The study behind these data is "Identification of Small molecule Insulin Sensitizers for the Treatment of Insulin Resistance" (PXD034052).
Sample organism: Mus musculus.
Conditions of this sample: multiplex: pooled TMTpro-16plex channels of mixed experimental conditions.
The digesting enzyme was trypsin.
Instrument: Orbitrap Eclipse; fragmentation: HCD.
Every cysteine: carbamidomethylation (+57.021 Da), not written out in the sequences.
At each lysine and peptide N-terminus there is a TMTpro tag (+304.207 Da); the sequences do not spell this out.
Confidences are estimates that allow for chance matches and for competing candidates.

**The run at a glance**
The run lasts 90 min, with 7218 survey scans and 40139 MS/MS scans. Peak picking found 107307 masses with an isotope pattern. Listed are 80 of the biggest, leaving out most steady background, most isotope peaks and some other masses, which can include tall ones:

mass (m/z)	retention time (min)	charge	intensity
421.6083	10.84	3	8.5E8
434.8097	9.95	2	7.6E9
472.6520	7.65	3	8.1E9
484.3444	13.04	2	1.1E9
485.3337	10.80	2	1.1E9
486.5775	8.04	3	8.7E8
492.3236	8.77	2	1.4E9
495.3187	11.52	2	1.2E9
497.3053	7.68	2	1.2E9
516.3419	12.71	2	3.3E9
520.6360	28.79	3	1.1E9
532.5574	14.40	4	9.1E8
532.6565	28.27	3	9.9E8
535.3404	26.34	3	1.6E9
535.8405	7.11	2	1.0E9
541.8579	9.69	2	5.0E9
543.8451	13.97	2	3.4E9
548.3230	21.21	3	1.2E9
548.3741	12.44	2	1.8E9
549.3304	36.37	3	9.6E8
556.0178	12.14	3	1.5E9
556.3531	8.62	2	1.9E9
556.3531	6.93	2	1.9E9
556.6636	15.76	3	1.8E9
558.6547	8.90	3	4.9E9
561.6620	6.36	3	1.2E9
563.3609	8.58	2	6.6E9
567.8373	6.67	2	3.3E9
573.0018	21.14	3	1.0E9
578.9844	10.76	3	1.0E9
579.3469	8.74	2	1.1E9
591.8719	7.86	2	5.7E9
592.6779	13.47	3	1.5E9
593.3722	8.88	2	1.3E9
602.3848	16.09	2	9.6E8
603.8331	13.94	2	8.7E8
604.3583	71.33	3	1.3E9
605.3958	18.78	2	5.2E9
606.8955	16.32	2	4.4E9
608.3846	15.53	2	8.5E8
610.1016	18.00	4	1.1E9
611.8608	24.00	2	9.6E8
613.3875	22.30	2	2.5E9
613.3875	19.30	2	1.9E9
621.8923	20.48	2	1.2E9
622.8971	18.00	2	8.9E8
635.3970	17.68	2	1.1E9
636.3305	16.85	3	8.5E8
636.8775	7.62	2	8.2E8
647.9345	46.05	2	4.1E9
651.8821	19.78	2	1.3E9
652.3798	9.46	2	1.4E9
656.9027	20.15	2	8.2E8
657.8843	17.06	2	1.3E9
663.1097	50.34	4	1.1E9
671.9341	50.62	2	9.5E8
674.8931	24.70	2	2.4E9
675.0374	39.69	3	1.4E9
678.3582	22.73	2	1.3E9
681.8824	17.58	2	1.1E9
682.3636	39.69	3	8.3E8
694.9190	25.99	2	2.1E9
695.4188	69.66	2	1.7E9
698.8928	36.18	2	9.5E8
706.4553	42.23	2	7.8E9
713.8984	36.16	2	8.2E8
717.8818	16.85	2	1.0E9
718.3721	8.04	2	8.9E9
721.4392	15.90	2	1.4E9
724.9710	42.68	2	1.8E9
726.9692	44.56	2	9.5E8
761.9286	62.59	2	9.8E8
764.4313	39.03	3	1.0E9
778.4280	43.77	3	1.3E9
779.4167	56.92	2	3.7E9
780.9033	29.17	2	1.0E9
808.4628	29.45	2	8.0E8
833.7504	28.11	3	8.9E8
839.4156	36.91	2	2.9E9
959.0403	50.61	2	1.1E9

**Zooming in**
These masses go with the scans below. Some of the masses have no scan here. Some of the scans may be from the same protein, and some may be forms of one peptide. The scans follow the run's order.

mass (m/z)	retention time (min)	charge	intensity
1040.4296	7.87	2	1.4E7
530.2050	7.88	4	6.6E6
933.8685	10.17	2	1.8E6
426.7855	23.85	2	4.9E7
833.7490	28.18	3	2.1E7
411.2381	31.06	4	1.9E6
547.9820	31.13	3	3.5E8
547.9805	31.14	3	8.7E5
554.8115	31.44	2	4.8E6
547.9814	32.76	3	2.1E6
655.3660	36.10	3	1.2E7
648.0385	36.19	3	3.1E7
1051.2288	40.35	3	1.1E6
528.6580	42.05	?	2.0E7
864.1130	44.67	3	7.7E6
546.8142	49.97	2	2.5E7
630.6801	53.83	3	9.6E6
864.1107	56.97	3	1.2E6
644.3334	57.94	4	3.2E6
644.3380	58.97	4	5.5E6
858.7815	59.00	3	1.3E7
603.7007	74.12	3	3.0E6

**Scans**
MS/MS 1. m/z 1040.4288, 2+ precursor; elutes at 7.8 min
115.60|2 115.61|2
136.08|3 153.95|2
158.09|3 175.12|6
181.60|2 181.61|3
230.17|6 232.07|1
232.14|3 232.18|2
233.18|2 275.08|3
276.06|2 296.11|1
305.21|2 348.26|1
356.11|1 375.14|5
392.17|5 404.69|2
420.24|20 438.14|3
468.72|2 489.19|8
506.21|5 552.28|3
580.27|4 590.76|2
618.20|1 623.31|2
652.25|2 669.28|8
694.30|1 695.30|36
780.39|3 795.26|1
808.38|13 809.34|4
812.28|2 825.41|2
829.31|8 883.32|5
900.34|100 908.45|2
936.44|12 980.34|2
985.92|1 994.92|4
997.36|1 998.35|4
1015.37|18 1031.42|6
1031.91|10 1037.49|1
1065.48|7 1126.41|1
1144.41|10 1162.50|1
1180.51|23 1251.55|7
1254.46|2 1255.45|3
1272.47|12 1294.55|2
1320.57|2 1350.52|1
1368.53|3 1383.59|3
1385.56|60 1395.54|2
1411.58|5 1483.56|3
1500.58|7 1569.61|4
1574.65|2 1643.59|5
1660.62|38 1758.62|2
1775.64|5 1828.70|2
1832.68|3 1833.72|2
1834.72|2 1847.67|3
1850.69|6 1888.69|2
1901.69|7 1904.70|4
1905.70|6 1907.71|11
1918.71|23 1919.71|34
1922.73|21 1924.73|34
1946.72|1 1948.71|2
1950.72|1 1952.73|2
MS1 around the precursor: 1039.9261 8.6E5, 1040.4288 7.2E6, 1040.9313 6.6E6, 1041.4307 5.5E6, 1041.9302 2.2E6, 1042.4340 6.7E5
Peptide: DCDLQEDACYNCGR 99%
Source protein: Isoform 2 of CCHC-type zinc finger nucleic acid binding protein (Cnbp, P53996-2) (or a close relative)
Interpreted peaks:
y7	900.34
y11	1385.56
y13	1660.62
b3	695.30
b7	1180.51
b1	420.24
y8	1015.37
b4	808.38
b5	936.44
y10	1272.47
precursor-NH3^2	1031.91
y9	1144.41
y5	669.28
y6	829.31
y4-NH3	489.19
b8	1251.55
y12	1500.58
b6	1065.48
y1	175.12
precursor-H2O^2	1031.42
y13-NH3	1643.59
y4	506.21
y3-NH3	375.14
y3	392.17
y7-NH3	883.32
b9	1411.58
b2	580.27
y8-NH3	998.35
a4	780.39
y10-NH3	1255.45
y1-NH3	158.09
a2	552.28
a9	1383.59
y11-NH3	1368.53
imm Y	136.08
y2	232.14
internal CYN	438.14
y12-NH3	1483.56
internal NC	275.08
intact tag	305.21
y6-NH3	812.28
y10-H2O	1254.46
internal CD	276.06
y5-NH3	652.25
a5	908.45
b10	1574.65
b7-H2O	1162.50
a6	1037.49
y8-H2O	997.36
internal AC	232.07
y9-H2O	1126.41

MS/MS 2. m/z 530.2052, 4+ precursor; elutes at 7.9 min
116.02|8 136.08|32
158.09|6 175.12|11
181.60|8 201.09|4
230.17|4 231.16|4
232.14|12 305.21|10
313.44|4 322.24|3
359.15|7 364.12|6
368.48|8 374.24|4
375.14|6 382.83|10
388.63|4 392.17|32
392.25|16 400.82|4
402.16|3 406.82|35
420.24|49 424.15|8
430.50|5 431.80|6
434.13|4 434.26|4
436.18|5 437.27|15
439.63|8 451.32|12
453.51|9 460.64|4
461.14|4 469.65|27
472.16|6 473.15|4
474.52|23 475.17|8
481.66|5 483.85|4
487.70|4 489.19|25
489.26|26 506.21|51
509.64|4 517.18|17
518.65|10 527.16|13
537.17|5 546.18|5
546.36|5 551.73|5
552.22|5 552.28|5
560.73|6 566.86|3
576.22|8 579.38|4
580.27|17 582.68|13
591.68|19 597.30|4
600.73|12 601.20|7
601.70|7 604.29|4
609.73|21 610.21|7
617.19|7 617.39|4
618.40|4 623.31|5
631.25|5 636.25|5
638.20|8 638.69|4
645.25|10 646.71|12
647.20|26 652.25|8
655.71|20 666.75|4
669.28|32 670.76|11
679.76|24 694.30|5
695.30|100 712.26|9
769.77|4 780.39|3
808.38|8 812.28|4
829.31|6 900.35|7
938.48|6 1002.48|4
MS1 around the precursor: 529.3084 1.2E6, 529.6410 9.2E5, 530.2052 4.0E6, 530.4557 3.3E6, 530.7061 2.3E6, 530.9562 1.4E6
Relative to scan 1, the neutral mass is about 37.95 Da heavier. Shared peaks include scan 1's b4, y1, y2, y3, y4, y5, y6 and y7.
Peptide: DCDLQEDACYNCGR and a calcium ion in place of two protons (+37.947 Da), position not fixed by the fragments 90%
Source protein: Isoform 2 of CCHC-type zinc finger nucleic acid binding protein (Cnbp, P53996-2) (or a close relative)
Interpreted peaks:
b3	695.30
y4	506.21
b1	420.24
imm Y	136.08
y5	669.28
y3	392.17
y10-NH3^2	647.20
y4-NH3	489.19
y10^2	655.71
y9^2	591.68
b2	580.27
a1	392.25
y8^2	527.16
y9-H2O^2	582.68
y10-H2O^2	646.71
y2	232.14
y1	175.12
y8-NH3^2	518.65
intact tag	305.21
y11^2	712.26
b4	808.38
y5-NH3	652.25
y7	900.35
y3-NH3	375.14
y1-NH3	158.09
y6	829.31
a2	552.28
y6-NH3	812.28
y12^2	769.77
a4	780.39

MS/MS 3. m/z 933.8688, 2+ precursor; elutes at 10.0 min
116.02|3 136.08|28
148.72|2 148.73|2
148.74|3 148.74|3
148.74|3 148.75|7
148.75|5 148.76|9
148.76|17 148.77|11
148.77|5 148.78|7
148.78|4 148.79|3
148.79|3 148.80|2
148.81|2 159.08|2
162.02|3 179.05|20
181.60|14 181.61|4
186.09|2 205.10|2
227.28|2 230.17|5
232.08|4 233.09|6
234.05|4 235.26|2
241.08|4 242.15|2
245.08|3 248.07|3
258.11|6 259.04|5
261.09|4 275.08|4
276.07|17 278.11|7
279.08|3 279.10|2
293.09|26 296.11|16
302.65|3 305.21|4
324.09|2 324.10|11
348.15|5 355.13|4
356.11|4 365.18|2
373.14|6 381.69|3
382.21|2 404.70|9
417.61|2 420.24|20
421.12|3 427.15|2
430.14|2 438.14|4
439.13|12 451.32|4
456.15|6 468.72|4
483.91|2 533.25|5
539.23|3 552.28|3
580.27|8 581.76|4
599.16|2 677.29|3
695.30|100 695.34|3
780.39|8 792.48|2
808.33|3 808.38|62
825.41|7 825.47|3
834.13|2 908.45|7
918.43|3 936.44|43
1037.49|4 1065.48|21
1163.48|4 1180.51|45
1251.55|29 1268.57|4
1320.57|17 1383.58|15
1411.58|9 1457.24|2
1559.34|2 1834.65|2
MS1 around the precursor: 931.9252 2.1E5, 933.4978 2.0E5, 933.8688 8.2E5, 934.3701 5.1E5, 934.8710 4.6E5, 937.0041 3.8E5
Relative to scan 1, this peptide measures about 213.12 Da lighter. Shared peaks include that scan's b2, b3, b4, b5, b6, b7, b8 and b9. Moved by the same mass: that scan's y3 to 179.05 (y1 here), y4 to 293.09 (y2 here), y5 to 456.15 (y3 here).
Peptide: DCDLQEDACYNC 99%
Source protein: Isoform 2 of CCHC-type zinc finger nucleic acid binding protein (Cnbp, P53996-2) (or a close relative)
Interpreted peaks:
b3	695.30
b4	808.38
b7	1180.51
b5	936.44
b8	1251.55
imm Y	136.08
y2	293.09
b6	1065.48
b1	420.24
y1	179.05
y2-NH3	276.07
internal CY-CO	296.11
a9	1383.58
y3-NH3	439.13
internal CY	324.10
b9	1411.58
b2	580.27
a4	780.39
internal YN	278.11
a5	908.45
internal QED	373.14
y3	456.15
internal QE	258.11
b7-NH3	1163.48
intact tag	305.21
a6	1037.49
y2-H2O	275.08
internal AC	232.08
y3-H2O	438.14
internal QED-H2O	355.13
a2	552.28
b3-H2O	677.29
b5-H2O	918.43
internal ED	245.08
y4-NH3	599.16
internal LQ	242.15

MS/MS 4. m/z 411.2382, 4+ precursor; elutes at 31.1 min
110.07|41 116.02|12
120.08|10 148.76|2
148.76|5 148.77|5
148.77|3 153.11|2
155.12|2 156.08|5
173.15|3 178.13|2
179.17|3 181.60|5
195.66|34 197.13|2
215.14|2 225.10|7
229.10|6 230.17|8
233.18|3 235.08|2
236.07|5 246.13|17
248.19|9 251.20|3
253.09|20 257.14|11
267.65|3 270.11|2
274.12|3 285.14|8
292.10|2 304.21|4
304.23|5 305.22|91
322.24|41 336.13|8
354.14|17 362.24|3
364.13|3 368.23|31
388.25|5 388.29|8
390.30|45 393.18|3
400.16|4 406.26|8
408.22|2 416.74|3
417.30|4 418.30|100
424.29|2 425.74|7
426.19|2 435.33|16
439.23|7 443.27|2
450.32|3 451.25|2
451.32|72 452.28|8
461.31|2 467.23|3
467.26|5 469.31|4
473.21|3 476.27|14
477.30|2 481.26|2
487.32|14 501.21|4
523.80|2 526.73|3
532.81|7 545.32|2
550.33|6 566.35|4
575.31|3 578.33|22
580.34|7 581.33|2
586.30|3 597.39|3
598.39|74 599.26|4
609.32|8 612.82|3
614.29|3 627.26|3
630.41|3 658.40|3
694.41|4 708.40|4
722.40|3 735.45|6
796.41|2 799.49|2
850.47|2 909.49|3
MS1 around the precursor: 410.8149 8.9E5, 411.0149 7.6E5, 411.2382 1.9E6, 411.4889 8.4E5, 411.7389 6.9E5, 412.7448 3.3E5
Peptide: ICLTDHFK 99%
Source protein: Ubiquitin-fold modifier-conjugating enzyme 1 (Ufc1, Q9CR09)
Interpreted peaks:
b1	418.30
intact tag	305.22
y2	598.39
y1	451.32
a1	390.30
imm H	110.07
y3^2	368.23
b2	578.33
internal DH	253.09
internal CL-CO	246.13
internal TDH	354.14
y5^2	476.27
internal HF-CO	257.14
imm F	120.08
internal HF	285.14
internal TDH-H2O	336.13
y6^2	532.81
y4^2	425.74
internal DH-CO	225.10
y3	735.45
a2	550.33
y5-H2O^2	467.26
internal DHF	400.16
internal TDHF	501.21
internal LTDH	467.23
internal CL	274.12
y4-H2O^2	416.74
y7^2	612.82
internal LT-H2O	197.13
internal LT	215.14
y6-H2O^2	523.80
y4	850.47

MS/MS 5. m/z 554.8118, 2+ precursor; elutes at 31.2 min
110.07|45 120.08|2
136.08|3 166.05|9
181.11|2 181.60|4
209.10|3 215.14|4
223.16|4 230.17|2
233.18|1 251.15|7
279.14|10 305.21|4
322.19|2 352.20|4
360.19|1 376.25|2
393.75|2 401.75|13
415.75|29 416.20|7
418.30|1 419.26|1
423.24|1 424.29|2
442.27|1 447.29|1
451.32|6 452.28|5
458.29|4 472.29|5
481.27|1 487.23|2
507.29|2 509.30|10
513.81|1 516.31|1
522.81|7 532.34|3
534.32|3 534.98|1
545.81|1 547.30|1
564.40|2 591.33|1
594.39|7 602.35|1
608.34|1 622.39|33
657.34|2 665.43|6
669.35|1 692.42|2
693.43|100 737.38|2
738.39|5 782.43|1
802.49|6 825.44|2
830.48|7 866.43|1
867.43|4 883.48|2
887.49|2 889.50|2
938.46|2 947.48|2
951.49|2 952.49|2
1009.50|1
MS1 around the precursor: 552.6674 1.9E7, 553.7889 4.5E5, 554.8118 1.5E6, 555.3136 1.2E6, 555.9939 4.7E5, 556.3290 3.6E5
Peptide: FGLAHLM(ox) 99%
Source protein: Ubiquitin-fold modifier-conjugating enzyme 1 (Ufc1, Q9CR09)
Interpreted peaks:
b4	693.43
imm H	110.07
b3	622.39
b5^2	415.75
b2	509.30
y2	279.14
y1	166.05
a3	594.39
internal HL	251.15
b5	830.48
y3	416.20
precursor-CH4SO^2	522.81
a5	802.49
a4	665.43
b1	452.28
b6^2	472.29
intact tag	305.21
y3-CH4SO	352.20
internal HL-CO	223.16
y2-CH4SO	215.14
internal AH	209.10
y4	487.23
internal AH-CO	181.11
imm F	120.08
internal LAH	322.19
a1	424.29
y6	657.34
y4-CH4SO	423.24
precursor-H2O^2	545.81

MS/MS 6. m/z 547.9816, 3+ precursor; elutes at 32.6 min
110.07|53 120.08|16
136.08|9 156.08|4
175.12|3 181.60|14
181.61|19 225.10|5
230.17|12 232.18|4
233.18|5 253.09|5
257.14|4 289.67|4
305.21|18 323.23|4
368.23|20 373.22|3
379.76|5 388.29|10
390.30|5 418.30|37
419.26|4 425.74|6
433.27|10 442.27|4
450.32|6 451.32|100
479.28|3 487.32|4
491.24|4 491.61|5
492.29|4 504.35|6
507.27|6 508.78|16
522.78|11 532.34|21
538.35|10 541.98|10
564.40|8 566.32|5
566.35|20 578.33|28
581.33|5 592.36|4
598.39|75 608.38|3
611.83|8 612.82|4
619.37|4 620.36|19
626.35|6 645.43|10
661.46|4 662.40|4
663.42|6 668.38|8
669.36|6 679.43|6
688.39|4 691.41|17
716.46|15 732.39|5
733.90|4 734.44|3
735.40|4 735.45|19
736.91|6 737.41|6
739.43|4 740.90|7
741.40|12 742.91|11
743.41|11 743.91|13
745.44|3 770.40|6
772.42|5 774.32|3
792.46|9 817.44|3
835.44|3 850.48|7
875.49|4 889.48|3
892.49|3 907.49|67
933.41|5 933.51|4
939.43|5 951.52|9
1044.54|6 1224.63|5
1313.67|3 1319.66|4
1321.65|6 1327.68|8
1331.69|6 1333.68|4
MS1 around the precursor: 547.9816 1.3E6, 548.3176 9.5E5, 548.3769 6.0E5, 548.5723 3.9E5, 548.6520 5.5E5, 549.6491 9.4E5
Same neutral mass as scan 4, at another charge. Recurring here: scan 4's b2, y1, y2, y3, y3^2, y4, y4^2 and y7^2.
Peptide: ICLTDHFK 99%
Source protein: Ubiquitin-fold modifier-conjugating enzyme 1 (Ufc1, Q9CR09)
Interpreted peaks:
y1	451.32
y2	598.39
b5	907.49
imm H	110.07
b1	418.30
b2	578.33
y3^2	368.23
y3	735.45
intact tag	305.21
b3	691.41
imm F	120.08
b6^2	522.78
precursor-H2O^3	541.98
y5	951.52
b4	792.46
y4	850.48
a3	663.42
y4^2	425.74
b6	1044.54
y7	1224.63
internal DH-CO	225.10
a1	390.30
internal DH	253.09
y5-H2O	933.51
y7^2	612.82
b5-H2O	889.48

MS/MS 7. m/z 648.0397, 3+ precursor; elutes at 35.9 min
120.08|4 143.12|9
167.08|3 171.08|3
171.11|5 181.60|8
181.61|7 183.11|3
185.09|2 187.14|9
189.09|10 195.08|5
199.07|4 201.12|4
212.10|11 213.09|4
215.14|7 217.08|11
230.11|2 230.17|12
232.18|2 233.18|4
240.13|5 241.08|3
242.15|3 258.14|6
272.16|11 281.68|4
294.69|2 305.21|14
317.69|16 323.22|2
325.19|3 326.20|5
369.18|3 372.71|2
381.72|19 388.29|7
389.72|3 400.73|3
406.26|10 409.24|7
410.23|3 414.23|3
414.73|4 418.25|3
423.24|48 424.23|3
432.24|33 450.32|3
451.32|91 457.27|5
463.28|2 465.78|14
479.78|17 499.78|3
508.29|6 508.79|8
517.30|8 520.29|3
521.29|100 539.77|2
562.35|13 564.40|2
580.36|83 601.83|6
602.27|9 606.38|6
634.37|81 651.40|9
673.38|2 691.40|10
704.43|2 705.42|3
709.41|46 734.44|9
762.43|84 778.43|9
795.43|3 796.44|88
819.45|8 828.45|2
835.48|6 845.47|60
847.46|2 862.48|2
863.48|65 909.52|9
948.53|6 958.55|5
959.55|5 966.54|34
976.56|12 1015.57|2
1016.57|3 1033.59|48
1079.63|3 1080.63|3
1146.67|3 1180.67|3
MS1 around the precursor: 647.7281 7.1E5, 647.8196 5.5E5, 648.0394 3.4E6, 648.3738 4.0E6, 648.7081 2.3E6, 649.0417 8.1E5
Peptide: TDLQTLGLSEEK 99%
Source protein: COMM domain-containing protein 7 (Commd7, Q8BG94)
Interpreted peaks:
b2	521.29
y1	451.32
y4	796.44
b4	762.43
y2	580.36
b3	634.37
b5	863.48
b5-H2O	845.47
b7	1033.59
y3	709.41
y6	966.54
intact tag	305.21
y2-H2O	562.35
b6	976.56
internal QT-H2O	212.10
internal TLG	272.16
internal SE	217.08
b1	406.26
y3-H2O	691.40
internal SE-CO	189.09
y5	909.52
internal TL-CO	187.14
y4-H2O	778.43
internal LG-CO	143.12
a4	734.44
internal TL	215.14
a5	835.48
a3	606.38
y6-H2O	948.53
internal GLS	258.14
b6-H2O iso1	959.55
internal GLS-H2O	240.13
b6-H2O	958.55
internal LG	171.11
internal LS	201.12
y2-H2O^2	281.68
internal SE-H2O	199.07
y4-H2O^2	389.72
y8	1180.67
y7 iso1	1080.63
internal LS-H2O	183.11
y7	1079.63
b8	1146.67
b7-NH3	1016.57
internal LQ	242.15
b7-H2O	1015.57
internal QT	230.11

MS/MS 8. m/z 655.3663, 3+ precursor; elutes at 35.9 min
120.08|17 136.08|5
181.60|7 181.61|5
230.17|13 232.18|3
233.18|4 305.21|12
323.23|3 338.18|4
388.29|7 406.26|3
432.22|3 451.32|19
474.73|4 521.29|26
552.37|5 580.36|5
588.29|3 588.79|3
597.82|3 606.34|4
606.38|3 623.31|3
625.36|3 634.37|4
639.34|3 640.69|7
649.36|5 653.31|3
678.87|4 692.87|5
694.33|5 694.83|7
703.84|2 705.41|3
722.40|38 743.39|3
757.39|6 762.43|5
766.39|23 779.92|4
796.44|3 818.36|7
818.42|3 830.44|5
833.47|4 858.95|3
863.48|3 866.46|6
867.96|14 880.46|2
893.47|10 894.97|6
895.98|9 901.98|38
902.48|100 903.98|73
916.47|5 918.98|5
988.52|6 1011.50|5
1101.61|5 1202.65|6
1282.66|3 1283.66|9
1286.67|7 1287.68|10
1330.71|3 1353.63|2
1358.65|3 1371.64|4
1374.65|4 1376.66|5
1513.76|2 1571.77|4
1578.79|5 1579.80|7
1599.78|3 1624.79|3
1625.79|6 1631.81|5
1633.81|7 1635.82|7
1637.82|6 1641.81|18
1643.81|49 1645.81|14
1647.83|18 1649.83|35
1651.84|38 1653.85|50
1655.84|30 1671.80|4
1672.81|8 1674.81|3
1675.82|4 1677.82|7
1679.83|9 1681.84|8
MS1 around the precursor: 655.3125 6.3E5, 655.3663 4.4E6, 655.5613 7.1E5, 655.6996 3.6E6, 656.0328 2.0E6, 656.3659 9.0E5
Peptide: TDLQTLGLSEEK and a sodium ion in place of a proton (+21.982 Da), position not fixed by the fragments 40%
Source protein: COMM domain-containing protein 7 (Commd7, Q8BG94), if the peptide is right
Interpreted peaks:
y10^2	722.40
b2	521.29
y1	451.32
intact tag	305.21
y6	988.52
y8	1202.65
y2	580.36
b4	762.43
y7	1101.61
precursor-H2O^3	649.36
b3	634.37
y11^2	779.92
b1	406.26
y9	1330.71
a3	606.38
y4	818.42
b5	863.48
b11	1513.76

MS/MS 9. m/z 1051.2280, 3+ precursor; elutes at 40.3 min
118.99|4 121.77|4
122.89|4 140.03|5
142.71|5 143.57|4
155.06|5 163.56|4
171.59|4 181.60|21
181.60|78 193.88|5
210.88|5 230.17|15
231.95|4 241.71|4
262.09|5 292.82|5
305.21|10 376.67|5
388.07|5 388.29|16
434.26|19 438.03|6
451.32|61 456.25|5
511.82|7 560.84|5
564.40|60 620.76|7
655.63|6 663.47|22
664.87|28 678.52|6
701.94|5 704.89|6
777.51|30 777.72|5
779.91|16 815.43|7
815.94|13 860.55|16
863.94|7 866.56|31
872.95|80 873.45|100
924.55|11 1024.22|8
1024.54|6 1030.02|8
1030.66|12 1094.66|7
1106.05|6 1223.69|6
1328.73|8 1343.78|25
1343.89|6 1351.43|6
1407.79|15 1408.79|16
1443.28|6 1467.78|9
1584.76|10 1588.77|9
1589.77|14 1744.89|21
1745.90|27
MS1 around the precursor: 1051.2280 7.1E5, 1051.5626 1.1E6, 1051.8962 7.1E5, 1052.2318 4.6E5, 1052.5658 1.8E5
Peptide: EKPSYDTEADPSEGLM(ox)NVLK 99%
Source protein: Calcyclin-binding protein (Cacybp, Q9CXW3)
Interpreted peaks:
b10^2 iso1	873.45
b10^2	872.95
y1	451.32
y2	564.40
b2	866.56
y4	777.51
b6^2	664.87
b10 iso1	1745.90
y10-CH4SO	1343.78
y3	663.47
b10	1744.89
b1	434.26
y10 iso1	1408.79
b8^2	779.91
y5-CH4SO	860.55
y10	1407.79
b9^2 iso1	815.94
y7-CH4SO	1030.66
y5	924.55
intact tag	305.21
b6	1328.73
b9^2	815.43
y7	1094.66
b10-H2O^2	863.94
b15-NH3^2	1106.05
y8	1223.69
internal M(ox)N	262.09

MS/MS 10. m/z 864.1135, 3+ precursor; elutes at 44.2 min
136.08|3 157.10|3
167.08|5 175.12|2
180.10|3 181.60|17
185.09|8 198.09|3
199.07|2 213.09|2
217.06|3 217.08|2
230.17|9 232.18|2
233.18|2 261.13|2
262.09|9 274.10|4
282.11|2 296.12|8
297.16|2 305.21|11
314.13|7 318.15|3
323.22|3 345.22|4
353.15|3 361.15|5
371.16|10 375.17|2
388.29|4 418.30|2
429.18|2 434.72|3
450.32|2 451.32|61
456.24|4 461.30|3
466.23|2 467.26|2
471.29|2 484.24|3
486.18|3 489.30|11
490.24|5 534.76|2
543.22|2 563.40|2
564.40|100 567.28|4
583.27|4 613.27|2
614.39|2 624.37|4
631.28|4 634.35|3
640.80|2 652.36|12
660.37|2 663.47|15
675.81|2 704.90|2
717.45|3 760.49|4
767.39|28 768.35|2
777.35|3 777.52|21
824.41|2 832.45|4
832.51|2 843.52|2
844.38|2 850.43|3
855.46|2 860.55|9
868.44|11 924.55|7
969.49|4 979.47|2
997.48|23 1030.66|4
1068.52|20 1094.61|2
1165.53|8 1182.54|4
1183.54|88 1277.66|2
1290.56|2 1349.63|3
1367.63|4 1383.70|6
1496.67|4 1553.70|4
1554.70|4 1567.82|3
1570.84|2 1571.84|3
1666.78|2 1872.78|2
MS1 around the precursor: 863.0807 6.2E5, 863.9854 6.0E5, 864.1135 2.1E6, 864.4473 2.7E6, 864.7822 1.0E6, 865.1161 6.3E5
Against scan 9, the neutral mass is about 561.34 Da lighter. Recurring here: that scan's y1, y2, y3, y4 and y5. Moved by the same mass: that scan's b6 to 767.39 (b4 here), b10 to 1183.54 (b8 here).
Peptide: PSYDTEADPSEGLM(ox)NVLK 99%
Source protein: Calcyclin-binding protein (Cacybp, Q9CXW3)
Interpreted peaks:
y2	564.40
b8	1183.54
y1	451.32
b4	767.39
b6	997.48
y4	777.52
b7	1068.52
y3	663.47
b3	652.36
b2	489.30
intact tag	305.21
b5	868.44
internal ADPS	371.16
y5-CH4SO	860.55
internal M(ox)N	262.09
b8-H2O	1165.53
internal PSE-H2O	296.12
internal PS	185.09
internal PSE	314.13
y5	924.55
internal M(ox)NV	361.15
internal PS-H2O	167.08
b12 iso1	1554.70
b11	1496.67
internal PSEGLM(ox)	631.28
b12	1553.70
y4-NH3	760.49
y7-CH4SO	1030.66
a3	624.37
b10	1367.63
internal SEG	274.10
a6	969.49
b3-H2O	634.35
b5-H2O	850.43
internal GLM(ox)	318.15
internal PS-CO	157.10
internal PSEGL	484.24
imm Y	136.08
b10-H2O	1349.63
a2	461.30
b6-H2O	979.47
b13	1666.78
internal DT-H2O	199.07
b2-H2O	471.29
internal DP	213.09
internal DT	217.08
internal LM(ox)N	375.17
internal LM(ox)	261.13

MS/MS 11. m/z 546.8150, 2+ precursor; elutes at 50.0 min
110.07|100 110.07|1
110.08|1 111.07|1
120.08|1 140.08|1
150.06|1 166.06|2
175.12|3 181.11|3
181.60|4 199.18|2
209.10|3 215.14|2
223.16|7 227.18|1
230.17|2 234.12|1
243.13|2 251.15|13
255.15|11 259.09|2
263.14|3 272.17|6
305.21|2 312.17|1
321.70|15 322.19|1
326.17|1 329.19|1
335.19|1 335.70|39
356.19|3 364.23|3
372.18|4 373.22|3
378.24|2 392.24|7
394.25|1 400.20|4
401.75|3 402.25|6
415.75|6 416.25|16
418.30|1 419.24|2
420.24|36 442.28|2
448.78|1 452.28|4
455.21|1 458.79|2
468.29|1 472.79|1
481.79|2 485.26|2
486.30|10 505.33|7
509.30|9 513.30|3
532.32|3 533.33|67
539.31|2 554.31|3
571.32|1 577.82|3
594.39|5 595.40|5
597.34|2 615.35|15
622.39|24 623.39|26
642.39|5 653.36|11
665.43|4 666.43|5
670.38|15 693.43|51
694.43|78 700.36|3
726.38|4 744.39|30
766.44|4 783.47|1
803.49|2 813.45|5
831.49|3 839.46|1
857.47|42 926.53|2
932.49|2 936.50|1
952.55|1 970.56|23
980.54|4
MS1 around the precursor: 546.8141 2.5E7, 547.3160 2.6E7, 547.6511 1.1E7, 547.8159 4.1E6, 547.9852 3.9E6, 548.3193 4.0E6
Relative to scan 5, this peptide measures about 15.99 Da lighter. The peaks in common include that scan's b1, b2, b3, b4 and b5^2. Moved by the same mass: scan 5's y1 to 150.06, y2 to 263.14, y3 to 400.20.
Peptide: FGLAHLM 98%
Source protein: Ubiquitin-fold modifier-conjugating enzyme 1 (Ufc1, Q9CR09)
Interpreted peaks:
imm H	110.07
b4	693.43
b3	622.39
b2	509.30
b5^2	415.75
a3	594.39
a4	665.43
b1	452.28
y3	400.20
y2	263.14
intact tag	305.21
internal LAH	322.19
y1	150.06
imm F	120.08

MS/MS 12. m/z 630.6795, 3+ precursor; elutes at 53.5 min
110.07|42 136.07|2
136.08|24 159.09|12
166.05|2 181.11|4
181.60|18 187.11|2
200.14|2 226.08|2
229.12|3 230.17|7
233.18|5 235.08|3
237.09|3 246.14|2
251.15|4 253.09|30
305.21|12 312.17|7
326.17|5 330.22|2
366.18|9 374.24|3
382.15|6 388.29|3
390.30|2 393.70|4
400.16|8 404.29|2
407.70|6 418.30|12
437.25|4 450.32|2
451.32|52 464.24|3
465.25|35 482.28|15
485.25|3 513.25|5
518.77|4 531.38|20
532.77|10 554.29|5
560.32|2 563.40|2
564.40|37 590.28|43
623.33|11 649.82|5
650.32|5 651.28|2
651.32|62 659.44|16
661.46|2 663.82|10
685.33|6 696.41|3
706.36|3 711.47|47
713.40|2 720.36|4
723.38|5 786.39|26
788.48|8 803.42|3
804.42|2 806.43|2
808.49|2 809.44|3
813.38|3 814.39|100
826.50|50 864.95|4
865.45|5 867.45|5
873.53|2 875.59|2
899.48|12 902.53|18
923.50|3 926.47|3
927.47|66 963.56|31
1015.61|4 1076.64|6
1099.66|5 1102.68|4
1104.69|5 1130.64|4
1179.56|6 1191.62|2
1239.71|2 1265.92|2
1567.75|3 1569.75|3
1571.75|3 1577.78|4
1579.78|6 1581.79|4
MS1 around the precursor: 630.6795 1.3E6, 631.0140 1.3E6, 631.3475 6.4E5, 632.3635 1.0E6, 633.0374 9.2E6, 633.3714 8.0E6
Peptide: CWYIHDFLK 99%
Source protein: Ubiquitin-fold modifier-conjugating enzyme 1 (Ufc1, Q9CR09)
Interpreted peaks:
b3	814.39
b4	927.47
b2	651.32
y1	451.32
y4	826.50
y3	711.47
b6^2	590.28
imm H	110.07
y2	564.40
b1	465.25
y5	963.56
internal HD	253.09
a3	786.39
imm Y	136.08
y5^2	482.28
imm W	159.09
intact tag	305.21
a4	899.48
a2	623.33
b7^2	663.82
b5^2	532.77
internal IHD	366.18
internal HDF	400.16
b6	1179.56
y6	1076.64
internal IHDF	513.25
b8^2	720.36
internal IH	251.15
a1	437.25
y7	1239.71
y8^2	713.40
y4-H2O	808.49

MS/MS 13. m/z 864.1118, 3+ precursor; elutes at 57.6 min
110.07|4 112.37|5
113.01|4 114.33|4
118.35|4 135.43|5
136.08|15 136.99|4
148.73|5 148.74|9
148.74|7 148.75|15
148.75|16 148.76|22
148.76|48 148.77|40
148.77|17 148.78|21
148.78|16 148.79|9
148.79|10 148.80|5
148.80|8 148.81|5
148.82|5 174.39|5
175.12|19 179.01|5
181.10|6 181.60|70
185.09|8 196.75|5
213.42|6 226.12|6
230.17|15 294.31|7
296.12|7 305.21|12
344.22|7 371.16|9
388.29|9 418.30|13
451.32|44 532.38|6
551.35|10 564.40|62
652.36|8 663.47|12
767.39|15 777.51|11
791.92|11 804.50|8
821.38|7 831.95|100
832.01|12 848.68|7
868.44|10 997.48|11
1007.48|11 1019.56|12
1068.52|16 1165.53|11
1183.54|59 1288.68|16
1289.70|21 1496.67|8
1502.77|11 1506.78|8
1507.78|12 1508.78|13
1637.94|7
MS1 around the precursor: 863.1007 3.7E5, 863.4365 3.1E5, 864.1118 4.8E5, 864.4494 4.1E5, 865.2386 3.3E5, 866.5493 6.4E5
Same precursor as scan 10, but 13 min later. The peaks in common include that scan's b6, b7, b8, b11, y1, y2, y3 and y4.
Peptide: PSYDTEADPSEGLM(ox)NVLK 98%
Source protein: Calcyclin-binding protein (Cacybp, Q9CXW3)
Interpreted peaks:
y2	564.40
b8	1183.54
y1	451.32
b7	1068.52
b4	767.39
imm Y	136.08
intact tag	305.21
y3	663.47
y4	777.51
b6	997.48
b8-H2O	1165.53
b5	868.44
internal ADPS	371.16
b3	652.36
b11	1496.67

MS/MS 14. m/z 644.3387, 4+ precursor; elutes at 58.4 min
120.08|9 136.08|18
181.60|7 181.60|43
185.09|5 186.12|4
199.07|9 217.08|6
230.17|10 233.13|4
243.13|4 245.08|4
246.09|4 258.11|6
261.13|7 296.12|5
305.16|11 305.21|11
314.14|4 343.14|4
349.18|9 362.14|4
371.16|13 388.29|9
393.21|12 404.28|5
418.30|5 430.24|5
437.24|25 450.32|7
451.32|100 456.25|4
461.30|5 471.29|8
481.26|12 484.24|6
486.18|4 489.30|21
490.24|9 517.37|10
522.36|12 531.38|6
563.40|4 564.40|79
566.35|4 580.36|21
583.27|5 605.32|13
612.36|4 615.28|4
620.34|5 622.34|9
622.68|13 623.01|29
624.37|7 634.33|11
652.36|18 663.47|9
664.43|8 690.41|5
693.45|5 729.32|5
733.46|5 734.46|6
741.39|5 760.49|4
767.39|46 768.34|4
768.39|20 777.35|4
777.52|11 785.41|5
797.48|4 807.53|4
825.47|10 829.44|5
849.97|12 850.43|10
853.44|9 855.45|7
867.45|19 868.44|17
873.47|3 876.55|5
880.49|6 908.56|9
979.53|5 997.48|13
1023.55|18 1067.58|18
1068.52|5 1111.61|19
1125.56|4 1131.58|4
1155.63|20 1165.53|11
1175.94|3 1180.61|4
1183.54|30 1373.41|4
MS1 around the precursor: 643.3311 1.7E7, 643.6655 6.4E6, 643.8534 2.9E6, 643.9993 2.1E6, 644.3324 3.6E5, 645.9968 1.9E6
Against scan 13, this peptide measures about 15.99 Da lighter. Shared peaks include that scan's b5, b6, b7, b8, y1, y2, y3 and y4.
Peptide: PSYDTEADPSEGLMNVLK 99%
Source protein: Calcyclin-binding protein (Cacybp, Q9CXW3)
Interpreted peaks:
y1	451.32
y2	564.40
b4	767.39
b8	1183.54
b2	489.30
b3	652.36
imm Y	136.08
b5	868.44
b6	997.48
internal ADPS	371.16
b8-H2O	1165.53
y4	777.52
intact tag	305.21
b5-H2O	850.43
y5	908.56
y3	663.47
b2-H2O	471.29
a3	624.37
internal PSEGL	484.24
b7	1068.52
a2	461.30
internal PSE-H2O	296.12
internal PSE	314.14
internal PSEGLM	615.28
y4-NH3	760.49

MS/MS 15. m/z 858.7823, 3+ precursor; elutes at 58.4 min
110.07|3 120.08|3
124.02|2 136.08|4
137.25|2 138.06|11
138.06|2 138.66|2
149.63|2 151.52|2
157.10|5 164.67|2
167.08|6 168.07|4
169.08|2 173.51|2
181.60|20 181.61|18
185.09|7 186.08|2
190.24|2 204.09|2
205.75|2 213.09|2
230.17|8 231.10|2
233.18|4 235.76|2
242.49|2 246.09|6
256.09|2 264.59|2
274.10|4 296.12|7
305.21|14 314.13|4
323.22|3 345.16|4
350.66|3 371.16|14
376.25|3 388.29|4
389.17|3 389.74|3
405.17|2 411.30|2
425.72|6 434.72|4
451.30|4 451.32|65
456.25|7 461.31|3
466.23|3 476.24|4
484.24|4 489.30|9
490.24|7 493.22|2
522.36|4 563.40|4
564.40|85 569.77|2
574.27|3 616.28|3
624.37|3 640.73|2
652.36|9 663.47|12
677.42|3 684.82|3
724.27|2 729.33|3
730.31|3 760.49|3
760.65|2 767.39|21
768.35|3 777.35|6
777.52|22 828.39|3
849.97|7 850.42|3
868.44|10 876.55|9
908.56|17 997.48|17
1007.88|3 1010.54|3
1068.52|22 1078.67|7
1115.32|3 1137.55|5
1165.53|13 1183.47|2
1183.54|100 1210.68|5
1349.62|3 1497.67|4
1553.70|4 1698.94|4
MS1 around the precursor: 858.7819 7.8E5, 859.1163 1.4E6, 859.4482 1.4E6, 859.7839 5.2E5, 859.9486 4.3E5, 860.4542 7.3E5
The same neutral mass as scan 14, at another charge and at about the same time. The peaks in common include that scan's b6, b7, b8, y1, y2, y3, y4 and y5.
Peptide: PSYDTEADPSEGLMNVLK 99%
Source protein: Calcyclin-binding protein (Cacybp, Q9CXW3)
Interpreted peaks:
b8	1183.54
y2	564.40
y1	451.32
b7	1068.52
y4	777.52
b4	767.39
b6	997.48
y5	908.56
intact tag	305.21
internal ADPS	371.16
b8-H2O	1165.53
y3	663.47
b5	868.44
b2	489.30
b3	652.36
internal PSE-H2O	296.12
internal PS	185.09
y7	1078.67
internal MN	246.09
internal PS-H2O	167.08
internal PS-CO	157.10
internal PSE	314.13
internal PSEGL	484.24
internal MNV	345.16
internal SEG	274.10
b12	1553.70
imm Y	136.08
b10-H2O	1349.62
b5-H2O	850.42
a3	624.37
a2	461.31
y4-NH3	760.49
internal TE	231.10
internal DP	213.09
internal SEG-H2O	256.09

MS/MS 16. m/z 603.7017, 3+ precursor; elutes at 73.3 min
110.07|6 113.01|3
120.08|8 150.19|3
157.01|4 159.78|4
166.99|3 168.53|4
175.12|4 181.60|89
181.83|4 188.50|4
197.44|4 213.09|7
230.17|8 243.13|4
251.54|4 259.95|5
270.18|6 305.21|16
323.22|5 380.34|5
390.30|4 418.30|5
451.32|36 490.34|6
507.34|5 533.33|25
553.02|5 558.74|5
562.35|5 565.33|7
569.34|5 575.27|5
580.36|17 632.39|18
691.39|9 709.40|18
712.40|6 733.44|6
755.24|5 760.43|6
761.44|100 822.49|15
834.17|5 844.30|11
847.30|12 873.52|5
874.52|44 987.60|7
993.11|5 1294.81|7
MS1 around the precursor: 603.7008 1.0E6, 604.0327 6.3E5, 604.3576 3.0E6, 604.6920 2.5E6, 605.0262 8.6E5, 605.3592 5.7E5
Peptide: LDVEIILEEK 99%
Source protein: mRNA cap guanine-N(7) methyltransferase (Rnmt, Q9D0L8)
Interpreted peaks:
b4	761.44
b5	874.52
y1	451.32
b2	533.33
y3	709.40
b3	632.39
y2	580.36
intact tag	305.21
y4	822.49
y3-H2O	691.39
b6	987.60
a4	733.44
y2-H2O	562.35
b1	418.30
a1	390.30
internal EI	243.13

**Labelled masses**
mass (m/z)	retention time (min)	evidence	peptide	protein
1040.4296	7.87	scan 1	DCDLQEDACYNCGR	Cnbp (or a close relative)
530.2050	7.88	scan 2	DCDLQEDACYNCGR plus a calcium ion in place of two protons (+37.947 Da), site not determined	Cnbp (or a close relative)
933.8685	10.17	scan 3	DCDLQEDACYNC	Cnbp (or a close relative)
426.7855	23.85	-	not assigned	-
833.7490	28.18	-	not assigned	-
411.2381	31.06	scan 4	ICLTDHFK	Ufc1
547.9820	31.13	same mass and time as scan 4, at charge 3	ICLTDHFK	Ufc1
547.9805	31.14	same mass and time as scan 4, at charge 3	ICLTDHFK	Ufc1
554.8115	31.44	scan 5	FGLAHLM(ox)	Ufc1
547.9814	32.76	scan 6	ICLTDHFK	Ufc1
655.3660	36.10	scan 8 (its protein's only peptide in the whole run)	TDLQTLGLSEEK, carrying a sodium ion in place of a proton (+21.982 Da) at an undetermined site (only a guess)	Commd7, if the peptide is right (rests on one peptide)
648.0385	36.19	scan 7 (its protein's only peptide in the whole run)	TDLQTLGLSEEK	Commd7 (rests on one peptide)
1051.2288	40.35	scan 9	EKPSYDTEADPSEGLM(ox)NVLK	Cacybp
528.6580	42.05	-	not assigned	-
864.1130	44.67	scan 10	PSYDTEADPSEGLM(ox)NVLK	Cacybp
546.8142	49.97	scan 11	FGLAHLM	Ufc1
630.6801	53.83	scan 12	CWYIHDFLK	Ufc1
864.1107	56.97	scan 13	PSYDTEADPSEGLM(ox)NVLK	Cacybp
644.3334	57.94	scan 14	PSYDTEADPSEGLMNVLK	Cacybp
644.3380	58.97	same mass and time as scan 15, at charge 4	PSYDTEADPSEGLMNVLK	Cacybp
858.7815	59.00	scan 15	PSYDTEADPSEGLMNVLK	Cacybp
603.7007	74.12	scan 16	LDVEIILEEK	Rnmt

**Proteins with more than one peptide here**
- Scans 1, 2 and 3: 2 peptides of Isoform 2 of CCHC-type zinc finger nucleic acid binding protein (Cnbp, P53996-2). These scans cover residues 59-72 of its 170 residues. Each could also come from a close relative.
- Scans 4, 5, 6, 11 and 12: 3 peptides of Ubiquitin-fold modifier-conjugating enzyme 1 (Ufc1, Q9CR09). These scans cover residues 69-77, 115-122 and 132-138 of its 167 residues.
- Scans 9, 10, 13, 14 and 15: 2 peptides of Calcyclin-binding protein (Cacybp, Q9CXW3). These scans cover residues 178-197 of its 229 residues.